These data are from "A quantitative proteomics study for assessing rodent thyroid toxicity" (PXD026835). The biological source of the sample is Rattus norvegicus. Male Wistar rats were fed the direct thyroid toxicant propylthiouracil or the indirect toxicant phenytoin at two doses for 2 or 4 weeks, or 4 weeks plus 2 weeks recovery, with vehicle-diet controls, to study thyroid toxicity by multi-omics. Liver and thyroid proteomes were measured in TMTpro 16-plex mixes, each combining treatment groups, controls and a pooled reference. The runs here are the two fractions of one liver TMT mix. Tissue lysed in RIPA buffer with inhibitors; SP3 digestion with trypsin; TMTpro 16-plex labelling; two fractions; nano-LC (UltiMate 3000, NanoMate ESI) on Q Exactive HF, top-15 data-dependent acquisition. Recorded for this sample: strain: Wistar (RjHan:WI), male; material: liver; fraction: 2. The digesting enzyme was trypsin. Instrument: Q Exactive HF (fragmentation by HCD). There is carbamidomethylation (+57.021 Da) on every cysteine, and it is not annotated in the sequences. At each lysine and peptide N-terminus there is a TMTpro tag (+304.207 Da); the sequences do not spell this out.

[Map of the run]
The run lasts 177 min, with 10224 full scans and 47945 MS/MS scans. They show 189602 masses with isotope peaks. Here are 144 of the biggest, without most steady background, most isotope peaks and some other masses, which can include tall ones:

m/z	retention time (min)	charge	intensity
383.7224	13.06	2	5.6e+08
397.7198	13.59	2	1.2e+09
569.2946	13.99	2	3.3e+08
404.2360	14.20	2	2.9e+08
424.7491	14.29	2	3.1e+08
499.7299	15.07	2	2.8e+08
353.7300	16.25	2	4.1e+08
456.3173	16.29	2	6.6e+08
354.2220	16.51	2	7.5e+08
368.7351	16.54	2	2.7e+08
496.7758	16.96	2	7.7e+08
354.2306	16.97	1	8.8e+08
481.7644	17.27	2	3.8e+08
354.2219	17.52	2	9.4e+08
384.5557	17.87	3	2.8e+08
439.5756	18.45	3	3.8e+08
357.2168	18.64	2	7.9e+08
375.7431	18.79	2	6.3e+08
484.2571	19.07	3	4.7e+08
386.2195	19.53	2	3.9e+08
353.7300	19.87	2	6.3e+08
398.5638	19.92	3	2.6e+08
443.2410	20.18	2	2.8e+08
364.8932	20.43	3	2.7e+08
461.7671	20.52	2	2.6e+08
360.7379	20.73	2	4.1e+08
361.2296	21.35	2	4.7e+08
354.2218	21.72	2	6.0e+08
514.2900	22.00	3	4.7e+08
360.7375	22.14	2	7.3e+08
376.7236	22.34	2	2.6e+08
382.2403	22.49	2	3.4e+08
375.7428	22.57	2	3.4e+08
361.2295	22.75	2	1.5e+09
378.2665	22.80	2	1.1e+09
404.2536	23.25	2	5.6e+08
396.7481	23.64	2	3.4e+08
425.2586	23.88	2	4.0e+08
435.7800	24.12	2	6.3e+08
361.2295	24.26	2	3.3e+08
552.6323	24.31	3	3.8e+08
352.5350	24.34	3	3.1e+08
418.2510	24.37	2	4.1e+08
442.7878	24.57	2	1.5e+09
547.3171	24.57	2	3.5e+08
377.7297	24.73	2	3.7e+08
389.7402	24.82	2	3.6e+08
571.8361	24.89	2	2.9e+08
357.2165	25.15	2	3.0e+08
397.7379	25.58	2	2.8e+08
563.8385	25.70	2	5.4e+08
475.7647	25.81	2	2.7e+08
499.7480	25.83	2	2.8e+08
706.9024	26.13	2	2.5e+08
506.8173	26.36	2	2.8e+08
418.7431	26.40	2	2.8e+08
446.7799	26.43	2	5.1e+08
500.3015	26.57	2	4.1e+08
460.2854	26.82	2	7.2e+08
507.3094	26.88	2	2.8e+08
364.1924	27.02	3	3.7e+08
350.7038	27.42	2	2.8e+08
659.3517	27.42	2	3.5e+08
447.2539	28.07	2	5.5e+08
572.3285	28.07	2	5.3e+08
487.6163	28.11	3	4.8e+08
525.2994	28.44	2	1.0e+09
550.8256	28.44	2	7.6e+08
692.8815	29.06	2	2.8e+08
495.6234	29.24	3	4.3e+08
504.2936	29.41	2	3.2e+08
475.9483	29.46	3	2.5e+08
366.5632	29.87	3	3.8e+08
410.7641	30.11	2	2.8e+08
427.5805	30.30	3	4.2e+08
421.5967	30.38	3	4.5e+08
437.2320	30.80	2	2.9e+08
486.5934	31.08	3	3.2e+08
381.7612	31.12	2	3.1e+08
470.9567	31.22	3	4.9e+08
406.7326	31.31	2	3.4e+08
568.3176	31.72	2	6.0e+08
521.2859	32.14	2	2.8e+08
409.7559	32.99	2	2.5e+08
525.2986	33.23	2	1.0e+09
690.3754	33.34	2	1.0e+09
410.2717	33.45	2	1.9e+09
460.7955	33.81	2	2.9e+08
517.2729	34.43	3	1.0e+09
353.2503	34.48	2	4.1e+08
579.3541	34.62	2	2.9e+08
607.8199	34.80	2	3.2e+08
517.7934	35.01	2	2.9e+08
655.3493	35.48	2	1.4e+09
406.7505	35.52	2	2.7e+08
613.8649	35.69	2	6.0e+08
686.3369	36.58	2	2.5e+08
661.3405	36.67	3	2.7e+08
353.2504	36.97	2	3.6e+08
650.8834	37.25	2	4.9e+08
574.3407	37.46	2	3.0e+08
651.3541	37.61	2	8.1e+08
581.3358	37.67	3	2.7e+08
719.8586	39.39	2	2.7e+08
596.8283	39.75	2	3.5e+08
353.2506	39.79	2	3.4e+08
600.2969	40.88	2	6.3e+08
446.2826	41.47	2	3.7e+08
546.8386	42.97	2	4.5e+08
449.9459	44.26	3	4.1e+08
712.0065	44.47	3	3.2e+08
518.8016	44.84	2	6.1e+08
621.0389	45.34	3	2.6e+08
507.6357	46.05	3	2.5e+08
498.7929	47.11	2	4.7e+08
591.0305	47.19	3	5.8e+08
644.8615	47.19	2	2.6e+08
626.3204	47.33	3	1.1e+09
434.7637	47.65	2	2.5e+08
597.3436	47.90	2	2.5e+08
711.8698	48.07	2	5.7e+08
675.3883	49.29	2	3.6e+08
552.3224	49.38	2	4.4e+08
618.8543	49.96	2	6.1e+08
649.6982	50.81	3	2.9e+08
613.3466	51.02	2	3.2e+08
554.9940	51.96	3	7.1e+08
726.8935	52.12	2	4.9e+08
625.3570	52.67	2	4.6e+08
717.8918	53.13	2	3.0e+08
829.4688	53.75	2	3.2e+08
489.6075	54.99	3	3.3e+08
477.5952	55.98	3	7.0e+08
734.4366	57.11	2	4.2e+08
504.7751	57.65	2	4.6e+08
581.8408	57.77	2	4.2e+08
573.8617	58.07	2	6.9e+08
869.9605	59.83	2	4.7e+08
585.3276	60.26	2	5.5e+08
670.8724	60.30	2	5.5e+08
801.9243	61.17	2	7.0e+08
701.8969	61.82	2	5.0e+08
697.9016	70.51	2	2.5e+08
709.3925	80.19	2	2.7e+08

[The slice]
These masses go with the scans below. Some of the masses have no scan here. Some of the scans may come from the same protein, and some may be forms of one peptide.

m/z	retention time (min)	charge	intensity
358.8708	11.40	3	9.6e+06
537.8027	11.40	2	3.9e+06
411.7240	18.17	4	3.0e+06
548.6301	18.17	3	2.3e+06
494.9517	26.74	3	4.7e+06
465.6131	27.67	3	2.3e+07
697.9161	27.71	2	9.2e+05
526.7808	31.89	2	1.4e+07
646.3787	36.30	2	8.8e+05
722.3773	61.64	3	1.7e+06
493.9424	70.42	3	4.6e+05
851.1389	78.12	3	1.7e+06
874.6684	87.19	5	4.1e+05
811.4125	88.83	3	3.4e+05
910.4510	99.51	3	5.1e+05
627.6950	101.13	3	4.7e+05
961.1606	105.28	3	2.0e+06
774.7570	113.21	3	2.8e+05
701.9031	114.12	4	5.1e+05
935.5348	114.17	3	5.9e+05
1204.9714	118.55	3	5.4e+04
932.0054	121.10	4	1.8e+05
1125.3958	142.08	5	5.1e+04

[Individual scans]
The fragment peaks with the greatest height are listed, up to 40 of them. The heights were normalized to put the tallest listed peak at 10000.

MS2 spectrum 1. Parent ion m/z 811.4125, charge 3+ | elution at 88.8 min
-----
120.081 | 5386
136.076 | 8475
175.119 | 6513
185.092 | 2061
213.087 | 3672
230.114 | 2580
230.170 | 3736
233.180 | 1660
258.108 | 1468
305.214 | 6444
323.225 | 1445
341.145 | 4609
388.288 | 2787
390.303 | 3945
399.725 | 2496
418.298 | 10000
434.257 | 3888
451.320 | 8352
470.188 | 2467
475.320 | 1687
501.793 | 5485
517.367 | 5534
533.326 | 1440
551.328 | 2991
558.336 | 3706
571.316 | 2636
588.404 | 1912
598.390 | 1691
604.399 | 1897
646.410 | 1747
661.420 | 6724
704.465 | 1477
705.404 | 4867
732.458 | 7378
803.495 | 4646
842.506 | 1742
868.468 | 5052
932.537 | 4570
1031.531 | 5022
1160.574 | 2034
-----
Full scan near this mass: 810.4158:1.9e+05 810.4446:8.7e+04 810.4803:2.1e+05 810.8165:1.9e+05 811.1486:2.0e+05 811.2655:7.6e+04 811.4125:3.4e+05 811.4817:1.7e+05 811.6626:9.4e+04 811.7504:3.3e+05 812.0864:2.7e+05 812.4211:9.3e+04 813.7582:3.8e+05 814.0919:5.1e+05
Annotation:
immonium F	120.081
immonium Y	136.076
y1	175.119
int. PD-28	185.092
int. PD	213.087
int. QE-28	230.114
int. QE	258.108
tag ion	305.214
int. PDQ	341.145
a1	390.303
b1	418.298
int. EPDQ	470.188
b2	517.367
y5	558.336
b3	604.399
b4	661.420
a5	704.465
y6	705.404
b5	732.458
b6	803.495
y7	868.468
b7	932.537
y8	1031.531
y9	1160.574
ID: IVSGAAEPDQEYYFGQVVR [fairly confident, 90%]

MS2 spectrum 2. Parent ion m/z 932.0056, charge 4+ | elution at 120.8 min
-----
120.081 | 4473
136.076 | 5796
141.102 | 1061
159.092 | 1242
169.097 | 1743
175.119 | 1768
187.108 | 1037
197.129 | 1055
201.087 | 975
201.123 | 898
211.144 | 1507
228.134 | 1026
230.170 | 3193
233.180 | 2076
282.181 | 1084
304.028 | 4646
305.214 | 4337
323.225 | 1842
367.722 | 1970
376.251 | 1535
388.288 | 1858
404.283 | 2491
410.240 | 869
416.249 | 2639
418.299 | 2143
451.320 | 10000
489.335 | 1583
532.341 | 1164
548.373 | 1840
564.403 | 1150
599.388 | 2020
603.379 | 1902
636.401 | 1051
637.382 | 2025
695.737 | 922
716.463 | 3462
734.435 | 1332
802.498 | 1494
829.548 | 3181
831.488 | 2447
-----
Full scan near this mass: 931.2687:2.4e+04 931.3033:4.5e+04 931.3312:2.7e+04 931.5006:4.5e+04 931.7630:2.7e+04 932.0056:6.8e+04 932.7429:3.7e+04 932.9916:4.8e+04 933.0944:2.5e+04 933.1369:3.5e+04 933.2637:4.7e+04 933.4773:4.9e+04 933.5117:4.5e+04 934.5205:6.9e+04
Annotation:
immonium W	159.092
y1	175.119
tag ion	305.214
b1	418.299
b3	532.341
b4	603.379
b5	716.463
b6	829.548
ID: LGGAILWLSGQAETQDQGAARVAAALDDGSALHR as its M+2 isotope [tentative, 55%]

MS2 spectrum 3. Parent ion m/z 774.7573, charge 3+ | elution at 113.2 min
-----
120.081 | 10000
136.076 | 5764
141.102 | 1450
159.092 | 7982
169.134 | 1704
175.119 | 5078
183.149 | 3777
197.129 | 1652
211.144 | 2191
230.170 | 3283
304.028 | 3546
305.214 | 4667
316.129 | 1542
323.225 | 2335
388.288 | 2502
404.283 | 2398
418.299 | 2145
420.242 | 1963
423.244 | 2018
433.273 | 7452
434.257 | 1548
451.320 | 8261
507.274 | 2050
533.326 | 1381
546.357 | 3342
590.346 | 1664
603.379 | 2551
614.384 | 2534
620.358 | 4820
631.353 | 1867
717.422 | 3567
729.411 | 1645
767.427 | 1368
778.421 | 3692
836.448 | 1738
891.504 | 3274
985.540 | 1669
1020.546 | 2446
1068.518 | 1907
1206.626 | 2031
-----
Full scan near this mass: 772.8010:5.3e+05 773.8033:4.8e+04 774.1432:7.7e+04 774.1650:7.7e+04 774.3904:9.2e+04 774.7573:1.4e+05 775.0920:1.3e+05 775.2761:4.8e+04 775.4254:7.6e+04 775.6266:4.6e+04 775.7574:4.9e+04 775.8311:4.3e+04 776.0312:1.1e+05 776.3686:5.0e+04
Annotation:
immonium F	120.081
immonium W	159.092
y1	175.119
tag ion	305.214
int. WE	316.129
b1	433.273
b2	546.357
b3	603.379
y5	631.353
b4	717.422
y6	778.421
y7	891.504
b7-18	985.540
y8	1020.546
y9	1206.626
ID: QLGNQGTLWELFNTLQR [confident, 99%]

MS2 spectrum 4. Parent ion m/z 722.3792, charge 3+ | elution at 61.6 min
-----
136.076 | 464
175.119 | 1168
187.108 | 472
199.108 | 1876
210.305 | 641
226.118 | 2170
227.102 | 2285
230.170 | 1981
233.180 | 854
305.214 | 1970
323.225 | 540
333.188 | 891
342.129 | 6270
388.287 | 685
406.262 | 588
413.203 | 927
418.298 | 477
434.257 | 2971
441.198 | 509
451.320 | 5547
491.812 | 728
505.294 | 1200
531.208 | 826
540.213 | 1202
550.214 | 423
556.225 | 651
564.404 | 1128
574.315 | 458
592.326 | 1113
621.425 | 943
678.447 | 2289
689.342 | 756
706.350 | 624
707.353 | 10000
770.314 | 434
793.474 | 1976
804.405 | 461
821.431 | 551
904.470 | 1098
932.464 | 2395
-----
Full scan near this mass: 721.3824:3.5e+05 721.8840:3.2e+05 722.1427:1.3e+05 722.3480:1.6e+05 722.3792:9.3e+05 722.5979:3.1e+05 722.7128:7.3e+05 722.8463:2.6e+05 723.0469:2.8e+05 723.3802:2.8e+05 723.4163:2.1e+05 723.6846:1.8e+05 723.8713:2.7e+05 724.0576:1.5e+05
Annotation:
int. PE-28	199.108
int. PQ	226.118
int. PE	227.102
tag ion	305.214
int. PED	342.129
a1	406.262
b1	434.257
int. PEDV	441.198
y1	451.320
b2	505.294
int. PEDVD	556.225
y2	564.404
b3-18	574.315
b3	592.326
y3	621.425
y4	678.447
b4-18	689.342
b4	707.353
y5	793.474
b5	804.405
a6	904.470
b6	932.464
ID: EASDPQPEDVDGGLK [confident, 99%]

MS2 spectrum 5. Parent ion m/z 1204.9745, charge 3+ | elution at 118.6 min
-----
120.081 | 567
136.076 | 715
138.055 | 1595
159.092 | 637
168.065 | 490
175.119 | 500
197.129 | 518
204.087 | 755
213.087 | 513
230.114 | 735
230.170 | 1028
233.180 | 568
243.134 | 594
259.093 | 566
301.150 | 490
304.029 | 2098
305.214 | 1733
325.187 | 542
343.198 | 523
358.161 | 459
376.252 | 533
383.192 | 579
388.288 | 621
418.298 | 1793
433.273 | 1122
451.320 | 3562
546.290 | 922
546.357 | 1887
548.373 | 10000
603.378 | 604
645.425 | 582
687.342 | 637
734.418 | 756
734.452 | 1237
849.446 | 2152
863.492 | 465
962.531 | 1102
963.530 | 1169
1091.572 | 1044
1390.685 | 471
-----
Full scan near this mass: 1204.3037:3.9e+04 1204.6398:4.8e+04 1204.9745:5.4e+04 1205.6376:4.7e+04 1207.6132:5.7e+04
Annotation:
immonium W	159.092
int. TQ	230.114
int. LE	243.134
int. EE	259.093
int. TQA	301.150
tag ion	305.214
int. LTQ-18	325.187
int. LTQ	343.198
int. DLE	358.161
b1	418.298
y1	451.320
b2	546.357
y2	548.373
b3	603.378
b4	734.418
y3	734.452
b5	849.446
y4	863.492
b6	962.531
b6 iso1	963.530
b7	1091.572
b10-18	1390.685
ID: LQGMDLEETSVLTQALAESGQQLEWPK as its M+3 isotope [fairly confident, 90%]

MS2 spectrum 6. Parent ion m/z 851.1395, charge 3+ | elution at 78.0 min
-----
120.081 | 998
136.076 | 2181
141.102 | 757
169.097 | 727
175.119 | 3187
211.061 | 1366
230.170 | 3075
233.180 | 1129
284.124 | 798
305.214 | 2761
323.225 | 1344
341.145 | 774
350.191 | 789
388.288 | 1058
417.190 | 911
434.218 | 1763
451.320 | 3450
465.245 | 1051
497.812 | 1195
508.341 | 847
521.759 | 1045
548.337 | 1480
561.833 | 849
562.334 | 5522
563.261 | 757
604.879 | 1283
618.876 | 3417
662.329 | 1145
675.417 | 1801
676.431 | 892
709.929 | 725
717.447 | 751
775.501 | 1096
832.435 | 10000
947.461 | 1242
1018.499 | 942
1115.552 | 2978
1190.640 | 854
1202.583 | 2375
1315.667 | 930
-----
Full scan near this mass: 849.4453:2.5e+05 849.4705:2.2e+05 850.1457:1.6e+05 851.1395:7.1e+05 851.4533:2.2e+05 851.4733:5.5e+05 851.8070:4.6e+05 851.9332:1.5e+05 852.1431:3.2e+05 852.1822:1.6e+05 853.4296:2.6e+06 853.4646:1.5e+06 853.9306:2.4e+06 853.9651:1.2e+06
Annotation:
int. PA-28	141.102
int. PA	169.097
y1	175.119
int. PAD	284.124
tag ion	305.214
int. PADG	341.145
y3-17	417.190
y3	434.218
b3(2+)	497.812
b4(2+)	562.334
y4	563.261
b5(2+)	618.876
y5	662.329
b6(2+)	675.417
b7-18(2+)	709.929
y7	832.435
y8	947.461
y9	1018.499
y10	1115.552
y11	1202.583
y12	1315.667
ID: KQEELLSPADGIVECVR [confident, 99%]

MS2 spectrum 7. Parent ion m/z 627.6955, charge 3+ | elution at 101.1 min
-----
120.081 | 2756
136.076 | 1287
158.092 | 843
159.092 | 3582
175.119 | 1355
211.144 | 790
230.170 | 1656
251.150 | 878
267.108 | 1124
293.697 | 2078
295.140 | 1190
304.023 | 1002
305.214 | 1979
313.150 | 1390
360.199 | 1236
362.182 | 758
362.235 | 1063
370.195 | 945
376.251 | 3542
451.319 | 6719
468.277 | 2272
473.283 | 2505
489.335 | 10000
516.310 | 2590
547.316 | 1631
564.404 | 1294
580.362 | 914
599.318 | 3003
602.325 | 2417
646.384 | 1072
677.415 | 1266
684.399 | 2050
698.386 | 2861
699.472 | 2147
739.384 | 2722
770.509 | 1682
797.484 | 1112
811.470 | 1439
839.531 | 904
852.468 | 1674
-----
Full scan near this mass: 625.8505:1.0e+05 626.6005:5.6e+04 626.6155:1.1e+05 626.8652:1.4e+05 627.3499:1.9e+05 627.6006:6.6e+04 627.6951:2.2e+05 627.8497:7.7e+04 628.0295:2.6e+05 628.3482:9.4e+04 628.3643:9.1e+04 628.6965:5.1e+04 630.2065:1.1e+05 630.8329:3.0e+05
Annotation:
y1-17	158.092
y1	175.119
tag ion	305.214
y4	360.199
y7(2+)	370.195
b1	376.251
y5	473.283
b2	489.335
y6	602.325
b4	699.472
y7	739.384
b5	770.509
y8	852.468
ID: ALPLACVLHELGAGR [confident, 99%]

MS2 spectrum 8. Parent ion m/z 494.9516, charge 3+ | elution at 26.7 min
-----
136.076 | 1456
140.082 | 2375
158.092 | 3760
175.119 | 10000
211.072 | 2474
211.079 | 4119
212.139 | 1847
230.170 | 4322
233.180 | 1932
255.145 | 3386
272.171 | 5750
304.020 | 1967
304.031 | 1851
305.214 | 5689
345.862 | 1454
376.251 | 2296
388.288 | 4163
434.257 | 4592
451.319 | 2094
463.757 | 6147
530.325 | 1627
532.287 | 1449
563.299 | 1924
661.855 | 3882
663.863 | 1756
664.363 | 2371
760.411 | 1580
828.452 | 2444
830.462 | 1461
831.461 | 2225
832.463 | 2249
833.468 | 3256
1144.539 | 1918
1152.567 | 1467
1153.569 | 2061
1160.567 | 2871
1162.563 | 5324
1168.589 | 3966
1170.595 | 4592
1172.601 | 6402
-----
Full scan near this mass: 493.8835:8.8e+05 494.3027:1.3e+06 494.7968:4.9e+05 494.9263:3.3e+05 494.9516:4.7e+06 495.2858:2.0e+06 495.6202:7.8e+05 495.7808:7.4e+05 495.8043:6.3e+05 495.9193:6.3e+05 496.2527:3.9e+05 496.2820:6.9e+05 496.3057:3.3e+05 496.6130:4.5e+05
Annotation:
y1-17	158.092
y1	175.119
y2-17	255.145
y2	272.171
tag ion	305.214
b1	434.257
b2	563.299
ID: EESEKPR [confident, 98%]

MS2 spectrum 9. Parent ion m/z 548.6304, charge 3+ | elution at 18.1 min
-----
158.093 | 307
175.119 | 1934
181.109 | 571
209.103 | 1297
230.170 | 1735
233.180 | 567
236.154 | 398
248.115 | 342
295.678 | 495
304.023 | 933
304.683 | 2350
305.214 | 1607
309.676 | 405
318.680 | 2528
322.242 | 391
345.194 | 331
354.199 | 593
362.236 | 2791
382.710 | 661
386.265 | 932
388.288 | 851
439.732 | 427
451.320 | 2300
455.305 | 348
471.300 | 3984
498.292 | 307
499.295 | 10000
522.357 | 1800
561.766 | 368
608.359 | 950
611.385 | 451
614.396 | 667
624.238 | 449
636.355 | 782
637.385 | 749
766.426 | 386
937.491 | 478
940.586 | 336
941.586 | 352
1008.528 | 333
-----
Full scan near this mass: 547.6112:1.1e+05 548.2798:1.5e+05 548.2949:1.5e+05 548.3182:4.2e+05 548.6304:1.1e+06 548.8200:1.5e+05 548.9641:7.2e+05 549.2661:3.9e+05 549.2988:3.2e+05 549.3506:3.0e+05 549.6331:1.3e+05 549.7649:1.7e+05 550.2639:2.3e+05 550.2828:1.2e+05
Annotation:
int. HA-28	181.109
int. HA	209.103
tag ion	305.214
b3-18(2+)	309.676
b3(2+)	318.680
b4-18(2+)	345.194
b4(2+)	354.199
b1	362.236
b5(2+)	382.710
b6(2+)	439.732
y1	451.320
a2	471.300
b2	499.295
y2	522.357
b8(2+)	561.766
a3	608.359
b3	636.355
y3	637.385
y4	766.426
y6	937.491
y7	1008.528
ID: GHHAGNEDAK [confident, 99%]

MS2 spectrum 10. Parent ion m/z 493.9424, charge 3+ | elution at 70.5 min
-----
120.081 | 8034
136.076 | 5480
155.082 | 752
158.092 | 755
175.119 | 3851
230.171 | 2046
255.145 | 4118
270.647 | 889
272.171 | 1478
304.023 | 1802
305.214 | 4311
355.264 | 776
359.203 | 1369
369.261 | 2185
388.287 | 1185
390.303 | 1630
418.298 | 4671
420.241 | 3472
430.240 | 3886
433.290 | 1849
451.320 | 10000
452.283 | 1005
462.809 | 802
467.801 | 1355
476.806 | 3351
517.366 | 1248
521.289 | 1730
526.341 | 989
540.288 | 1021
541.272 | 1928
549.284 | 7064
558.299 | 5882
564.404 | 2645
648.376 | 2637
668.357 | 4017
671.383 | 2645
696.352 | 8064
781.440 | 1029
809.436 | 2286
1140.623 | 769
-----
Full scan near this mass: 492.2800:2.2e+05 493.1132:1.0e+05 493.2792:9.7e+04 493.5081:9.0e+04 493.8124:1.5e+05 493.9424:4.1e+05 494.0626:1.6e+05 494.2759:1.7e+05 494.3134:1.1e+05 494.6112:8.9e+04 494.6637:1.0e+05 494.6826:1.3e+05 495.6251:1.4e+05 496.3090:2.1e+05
Annotation:
immonium F	120.081
y1-17	158.092
y1	175.119
y2-17	255.145
y5-18(2+)	270.647
y2	272.171
tag ion	305.214
y3	359.203
b1	420.241
y4	430.240
a2	521.289
y5-18	540.288
y5-17	541.272
b2	549.284
y5	558.299
a3	668.357
y6	671.383
b3	696.352
a4	781.440
b4	809.436
ID: DEFLIQASPR [confident, 99%]

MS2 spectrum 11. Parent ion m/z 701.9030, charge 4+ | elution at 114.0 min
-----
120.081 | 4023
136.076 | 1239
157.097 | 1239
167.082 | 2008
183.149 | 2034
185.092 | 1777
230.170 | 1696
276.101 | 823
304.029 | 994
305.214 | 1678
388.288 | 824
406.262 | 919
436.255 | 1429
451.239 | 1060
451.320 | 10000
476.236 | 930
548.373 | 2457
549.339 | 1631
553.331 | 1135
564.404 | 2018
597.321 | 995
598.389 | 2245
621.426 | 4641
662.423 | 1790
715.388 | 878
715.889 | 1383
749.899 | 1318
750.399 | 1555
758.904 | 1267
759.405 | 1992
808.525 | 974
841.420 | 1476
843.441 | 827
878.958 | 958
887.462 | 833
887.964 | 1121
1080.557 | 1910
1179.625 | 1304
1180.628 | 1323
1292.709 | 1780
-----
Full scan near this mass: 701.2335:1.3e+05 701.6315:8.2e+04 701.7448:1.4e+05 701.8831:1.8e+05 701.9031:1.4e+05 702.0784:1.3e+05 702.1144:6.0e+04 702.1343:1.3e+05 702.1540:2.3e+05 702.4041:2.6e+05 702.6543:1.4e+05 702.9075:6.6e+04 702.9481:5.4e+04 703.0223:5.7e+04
Annotation:
int. PS-28	157.097
int. PS-18	167.082
int. PS	185.092
tag ion	305.214
b1	436.255
y1	451.320
b2	549.339
y2	564.404
y3	621.426
b3	662.423
b10(2+)	715.388
b10(2+) iso1	715.889
b11-18(2+)	749.899
b11-18(2+) iso1	750.399
b11(2+)	758.904
b11(2+) iso1	759.405
b13(2+)	887.462
b13(2+) iso1	887.964
b7	1080.557
b8	1179.625
b8 iso1	1180.628
b9	1292.709
ID: MLISSEDVLHSWAIPSLGLK [confident, 99%]

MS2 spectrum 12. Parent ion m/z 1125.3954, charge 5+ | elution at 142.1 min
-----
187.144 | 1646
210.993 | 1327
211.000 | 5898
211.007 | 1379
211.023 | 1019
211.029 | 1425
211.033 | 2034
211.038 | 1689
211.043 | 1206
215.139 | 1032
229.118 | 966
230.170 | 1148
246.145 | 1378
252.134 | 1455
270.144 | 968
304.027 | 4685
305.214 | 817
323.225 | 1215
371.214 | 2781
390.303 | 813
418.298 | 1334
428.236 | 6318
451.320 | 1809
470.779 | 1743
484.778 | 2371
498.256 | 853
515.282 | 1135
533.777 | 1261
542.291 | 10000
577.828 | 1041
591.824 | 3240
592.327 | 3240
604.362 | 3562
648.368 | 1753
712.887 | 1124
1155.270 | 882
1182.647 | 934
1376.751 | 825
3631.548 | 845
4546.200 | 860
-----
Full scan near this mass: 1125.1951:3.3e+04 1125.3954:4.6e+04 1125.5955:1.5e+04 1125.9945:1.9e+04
Annotation: nothing assigned
ID: unassigned

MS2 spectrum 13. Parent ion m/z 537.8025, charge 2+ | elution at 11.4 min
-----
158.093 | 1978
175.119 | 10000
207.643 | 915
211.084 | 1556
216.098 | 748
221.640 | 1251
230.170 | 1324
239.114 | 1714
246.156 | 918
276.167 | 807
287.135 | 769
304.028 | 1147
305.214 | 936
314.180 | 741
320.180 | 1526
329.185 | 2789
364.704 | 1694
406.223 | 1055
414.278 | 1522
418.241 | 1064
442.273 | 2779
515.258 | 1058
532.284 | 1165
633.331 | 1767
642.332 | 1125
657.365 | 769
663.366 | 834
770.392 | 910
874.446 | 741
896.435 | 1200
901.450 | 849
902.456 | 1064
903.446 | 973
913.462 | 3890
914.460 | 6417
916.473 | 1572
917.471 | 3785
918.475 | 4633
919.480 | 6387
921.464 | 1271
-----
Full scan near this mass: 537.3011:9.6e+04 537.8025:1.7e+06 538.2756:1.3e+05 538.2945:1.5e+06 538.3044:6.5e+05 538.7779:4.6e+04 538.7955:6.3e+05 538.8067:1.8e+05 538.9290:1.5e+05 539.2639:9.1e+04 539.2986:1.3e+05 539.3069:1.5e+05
Annotation:
y1-17	158.093
y1	175.119
y2	246.156
int. TNA	287.135
tag ion	305.214
b4(2+)	364.704
b5-18(2+)	406.223
a1	414.278
y4	418.241
b1	442.273
y5-17	515.258
y5	532.284
y6	633.331
b3	657.365
ID: HTNATAR [confident, 99%]

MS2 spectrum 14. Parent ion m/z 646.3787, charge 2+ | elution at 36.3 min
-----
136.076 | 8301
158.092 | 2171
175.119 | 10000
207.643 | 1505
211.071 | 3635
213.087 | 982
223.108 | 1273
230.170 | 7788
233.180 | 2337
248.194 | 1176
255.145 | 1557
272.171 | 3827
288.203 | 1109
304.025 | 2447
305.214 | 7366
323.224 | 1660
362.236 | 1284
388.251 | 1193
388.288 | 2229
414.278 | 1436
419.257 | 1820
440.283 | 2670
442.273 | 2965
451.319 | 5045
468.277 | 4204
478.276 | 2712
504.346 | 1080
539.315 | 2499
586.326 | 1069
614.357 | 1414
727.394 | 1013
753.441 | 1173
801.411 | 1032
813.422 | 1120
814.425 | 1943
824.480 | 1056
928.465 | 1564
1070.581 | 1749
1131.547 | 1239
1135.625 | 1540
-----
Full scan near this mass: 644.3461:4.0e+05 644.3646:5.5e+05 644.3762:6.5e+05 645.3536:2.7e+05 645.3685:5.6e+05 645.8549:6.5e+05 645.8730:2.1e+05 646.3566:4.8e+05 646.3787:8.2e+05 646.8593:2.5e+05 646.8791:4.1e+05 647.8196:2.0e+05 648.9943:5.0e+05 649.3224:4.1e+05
Annotation:
immonium Y	136.076
y1-17	158.092
y1	175.119
tag ion	305.214
a1	440.283
b1	468.277
b2	539.315
b4	753.441
y7	824.480
ID: YALTVHQR [doubtful, 35%]

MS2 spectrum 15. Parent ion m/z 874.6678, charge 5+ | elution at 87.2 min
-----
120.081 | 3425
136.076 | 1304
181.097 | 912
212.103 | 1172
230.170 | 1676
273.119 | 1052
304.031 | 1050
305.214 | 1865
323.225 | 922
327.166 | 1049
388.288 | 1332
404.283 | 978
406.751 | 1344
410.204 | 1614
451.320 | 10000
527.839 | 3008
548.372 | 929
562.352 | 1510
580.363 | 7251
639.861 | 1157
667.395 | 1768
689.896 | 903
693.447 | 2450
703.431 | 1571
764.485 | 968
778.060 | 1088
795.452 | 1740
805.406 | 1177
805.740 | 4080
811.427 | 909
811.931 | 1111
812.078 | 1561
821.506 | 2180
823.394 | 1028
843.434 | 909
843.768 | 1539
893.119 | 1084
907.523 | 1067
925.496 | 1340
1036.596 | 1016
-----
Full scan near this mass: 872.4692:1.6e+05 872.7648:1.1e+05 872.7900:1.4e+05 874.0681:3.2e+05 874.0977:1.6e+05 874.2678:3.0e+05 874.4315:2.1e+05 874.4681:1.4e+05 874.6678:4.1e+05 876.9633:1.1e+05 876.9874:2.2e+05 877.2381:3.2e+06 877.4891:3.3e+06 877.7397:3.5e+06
Annotation: nothing assigned
ID: unknown

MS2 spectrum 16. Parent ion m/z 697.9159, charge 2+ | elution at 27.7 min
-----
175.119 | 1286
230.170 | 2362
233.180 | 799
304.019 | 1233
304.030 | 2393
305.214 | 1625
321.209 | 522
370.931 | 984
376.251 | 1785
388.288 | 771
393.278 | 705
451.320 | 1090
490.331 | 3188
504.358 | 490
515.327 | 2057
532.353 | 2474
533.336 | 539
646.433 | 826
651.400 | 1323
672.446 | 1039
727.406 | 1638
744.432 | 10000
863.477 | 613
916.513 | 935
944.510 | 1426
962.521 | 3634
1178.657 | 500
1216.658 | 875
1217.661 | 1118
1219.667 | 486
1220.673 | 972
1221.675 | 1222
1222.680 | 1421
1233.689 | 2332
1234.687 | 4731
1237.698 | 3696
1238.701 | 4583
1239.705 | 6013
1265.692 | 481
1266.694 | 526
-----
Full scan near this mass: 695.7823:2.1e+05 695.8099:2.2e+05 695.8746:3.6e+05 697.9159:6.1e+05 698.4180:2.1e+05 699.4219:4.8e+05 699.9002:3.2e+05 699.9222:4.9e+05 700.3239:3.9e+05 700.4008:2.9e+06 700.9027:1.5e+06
Annotation:
tag ion	305.214
b1	376.251
y1	451.320
a2	504.358
b2-17	515.327
b2	532.353
y3	651.400
b4-17	727.406
b4	744.432
y5	863.477
a6	916.513
b6	944.510
ID: ARPDAEK [fairly confident, 85%]

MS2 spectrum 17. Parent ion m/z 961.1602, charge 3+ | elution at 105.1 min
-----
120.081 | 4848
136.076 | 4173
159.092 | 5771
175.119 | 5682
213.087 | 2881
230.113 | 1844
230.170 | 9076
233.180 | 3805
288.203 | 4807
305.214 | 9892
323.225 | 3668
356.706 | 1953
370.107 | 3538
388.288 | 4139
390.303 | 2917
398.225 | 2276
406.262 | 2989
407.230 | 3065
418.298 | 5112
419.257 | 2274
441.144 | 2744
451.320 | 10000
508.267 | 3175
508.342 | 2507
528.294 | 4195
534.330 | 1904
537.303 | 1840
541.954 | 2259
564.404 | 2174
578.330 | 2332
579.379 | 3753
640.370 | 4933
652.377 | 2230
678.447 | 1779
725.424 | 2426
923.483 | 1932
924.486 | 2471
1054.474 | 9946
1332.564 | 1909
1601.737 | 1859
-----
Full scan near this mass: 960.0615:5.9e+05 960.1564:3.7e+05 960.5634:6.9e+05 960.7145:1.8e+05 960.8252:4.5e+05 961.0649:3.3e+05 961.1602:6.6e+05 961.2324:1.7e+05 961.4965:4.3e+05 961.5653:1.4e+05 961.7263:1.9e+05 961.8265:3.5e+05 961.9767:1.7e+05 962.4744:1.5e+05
Annotation:
y1	175.119
y2	288.203
tag ion	305.214
b4(2+)	356.706
b5-18(2+)	398.225
b5(2+)	407.230
b1	419.257
b7(2+)	528.294
ID: NVGHTLEVEEALLCLDGAGPPDLR as its M+2 isotope [leaning, 65%]

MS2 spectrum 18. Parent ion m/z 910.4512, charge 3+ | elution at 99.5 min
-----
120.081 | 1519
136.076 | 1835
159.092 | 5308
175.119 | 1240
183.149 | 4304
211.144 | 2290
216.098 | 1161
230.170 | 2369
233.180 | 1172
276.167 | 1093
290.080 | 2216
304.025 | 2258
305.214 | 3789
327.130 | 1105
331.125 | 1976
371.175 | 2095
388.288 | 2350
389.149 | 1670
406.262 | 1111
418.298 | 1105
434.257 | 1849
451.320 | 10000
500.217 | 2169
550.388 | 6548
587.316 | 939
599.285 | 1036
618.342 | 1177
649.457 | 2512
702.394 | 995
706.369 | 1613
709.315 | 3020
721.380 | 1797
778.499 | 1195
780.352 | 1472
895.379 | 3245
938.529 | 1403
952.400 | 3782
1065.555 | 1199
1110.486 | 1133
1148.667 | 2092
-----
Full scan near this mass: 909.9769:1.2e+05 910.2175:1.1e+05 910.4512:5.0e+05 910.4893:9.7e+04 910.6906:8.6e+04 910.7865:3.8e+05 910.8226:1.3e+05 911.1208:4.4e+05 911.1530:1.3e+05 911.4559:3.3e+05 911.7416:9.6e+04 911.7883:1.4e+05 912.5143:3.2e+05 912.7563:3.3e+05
Annotation:
immonium W	159.092
int. IP-28	183.149
int. IP	211.144
int. TN	216.098
int. CE	290.080
tag ion	305.214
int. TND	331.125
int. PIC	371.175
int. CEV	389.149
a1	406.262
b1	434.257
y1	451.320
int. PICE	500.217
y2	550.388
int. PICEV	599.285
y3	649.457
b3	709.315
y4	778.499
b4	780.352
b5	895.379
y5	938.529
b6	952.400
y7	1148.667
ID: ECDADGWTNDIPICEVVK [confident, 99%]

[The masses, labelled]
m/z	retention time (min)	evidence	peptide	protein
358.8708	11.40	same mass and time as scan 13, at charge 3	HTNATAR	Arpc2
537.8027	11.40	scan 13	HTNATAR	Arpc2
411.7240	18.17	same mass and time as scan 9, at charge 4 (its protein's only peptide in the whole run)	GHHAGNEDAK	Pycr3 (rests on one peptide)
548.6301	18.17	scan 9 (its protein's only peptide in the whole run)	GHHAGNEDAK	Pycr3 (rests on one peptide)
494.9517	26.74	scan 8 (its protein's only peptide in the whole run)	EESEKPR	RCG35120, isoform CRA_b (A6HIG3) (rests on one peptide)
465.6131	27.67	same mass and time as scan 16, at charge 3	ARPDAEK	Arpc2
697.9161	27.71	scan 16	ARPDAEK	Arpc2
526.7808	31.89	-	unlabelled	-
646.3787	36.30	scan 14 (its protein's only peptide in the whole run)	YALTVHQR (only a guess)	Zfp663, if the peptide is right (rests on one peptide)
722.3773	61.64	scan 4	EASDPQPEDVDGGLK	Capza1
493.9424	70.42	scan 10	DEFLIQASPR	Rab7a
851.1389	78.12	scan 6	KQEELLSPADGIVECVR	Tymp
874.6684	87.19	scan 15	unlabelled	-
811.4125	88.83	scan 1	IVSGAAEPDQEYYFGQVVR	Cfh
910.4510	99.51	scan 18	ECDADGWTNDIPICEVVK	Cfh
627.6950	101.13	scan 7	ALPLACVLHELGAGR	Tymp
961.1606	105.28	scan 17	NVGHTLEVEEALLCLDGAGPPDLR as its M+2 isotope (uncertain)	Tymp, if the peptide is right
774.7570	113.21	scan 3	QLGNQGTLWELFNTLQR	Mavs
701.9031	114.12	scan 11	MLISSEDVLHSWAIPSLGLK	a variant or close relative of Mt-co2
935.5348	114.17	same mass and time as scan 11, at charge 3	MLISSEDVLHSWAIPSLGLK	a variant or close relative of Mt-co2
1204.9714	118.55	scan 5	LQGMDLEETSVLTQALAESGQQLEWPK as its M+3 isotope	Tymp
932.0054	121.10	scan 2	LGGAILWLSGQAETQDQGAARVAAALDDGSALHR as its M+2 isotope (uncertain)	Tymp, if the peptide is right
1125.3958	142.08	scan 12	unlabelled	-

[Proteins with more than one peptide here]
- Scans 1 and 18: 2 peptides of Complement factor H (Cfh, Q91YB6). These scans cover residues 128-145 and 157-175 of its 1236 residues.
- Scans 5, 6 and 7: 3 peptides of Thymidine phosphorylase (Tymp, Q5FVR2). These scans cover residues 73-99 and 370-401 of its 476 residues. Scans 2 and 17 may belong here too.
- Scans 13 and 16: 2 peptides of Actin-related protein 2/3 complex subunit 2 (Arpc2, P85970). These scans cover residues 231-237 and 280-286 of its 300 residues.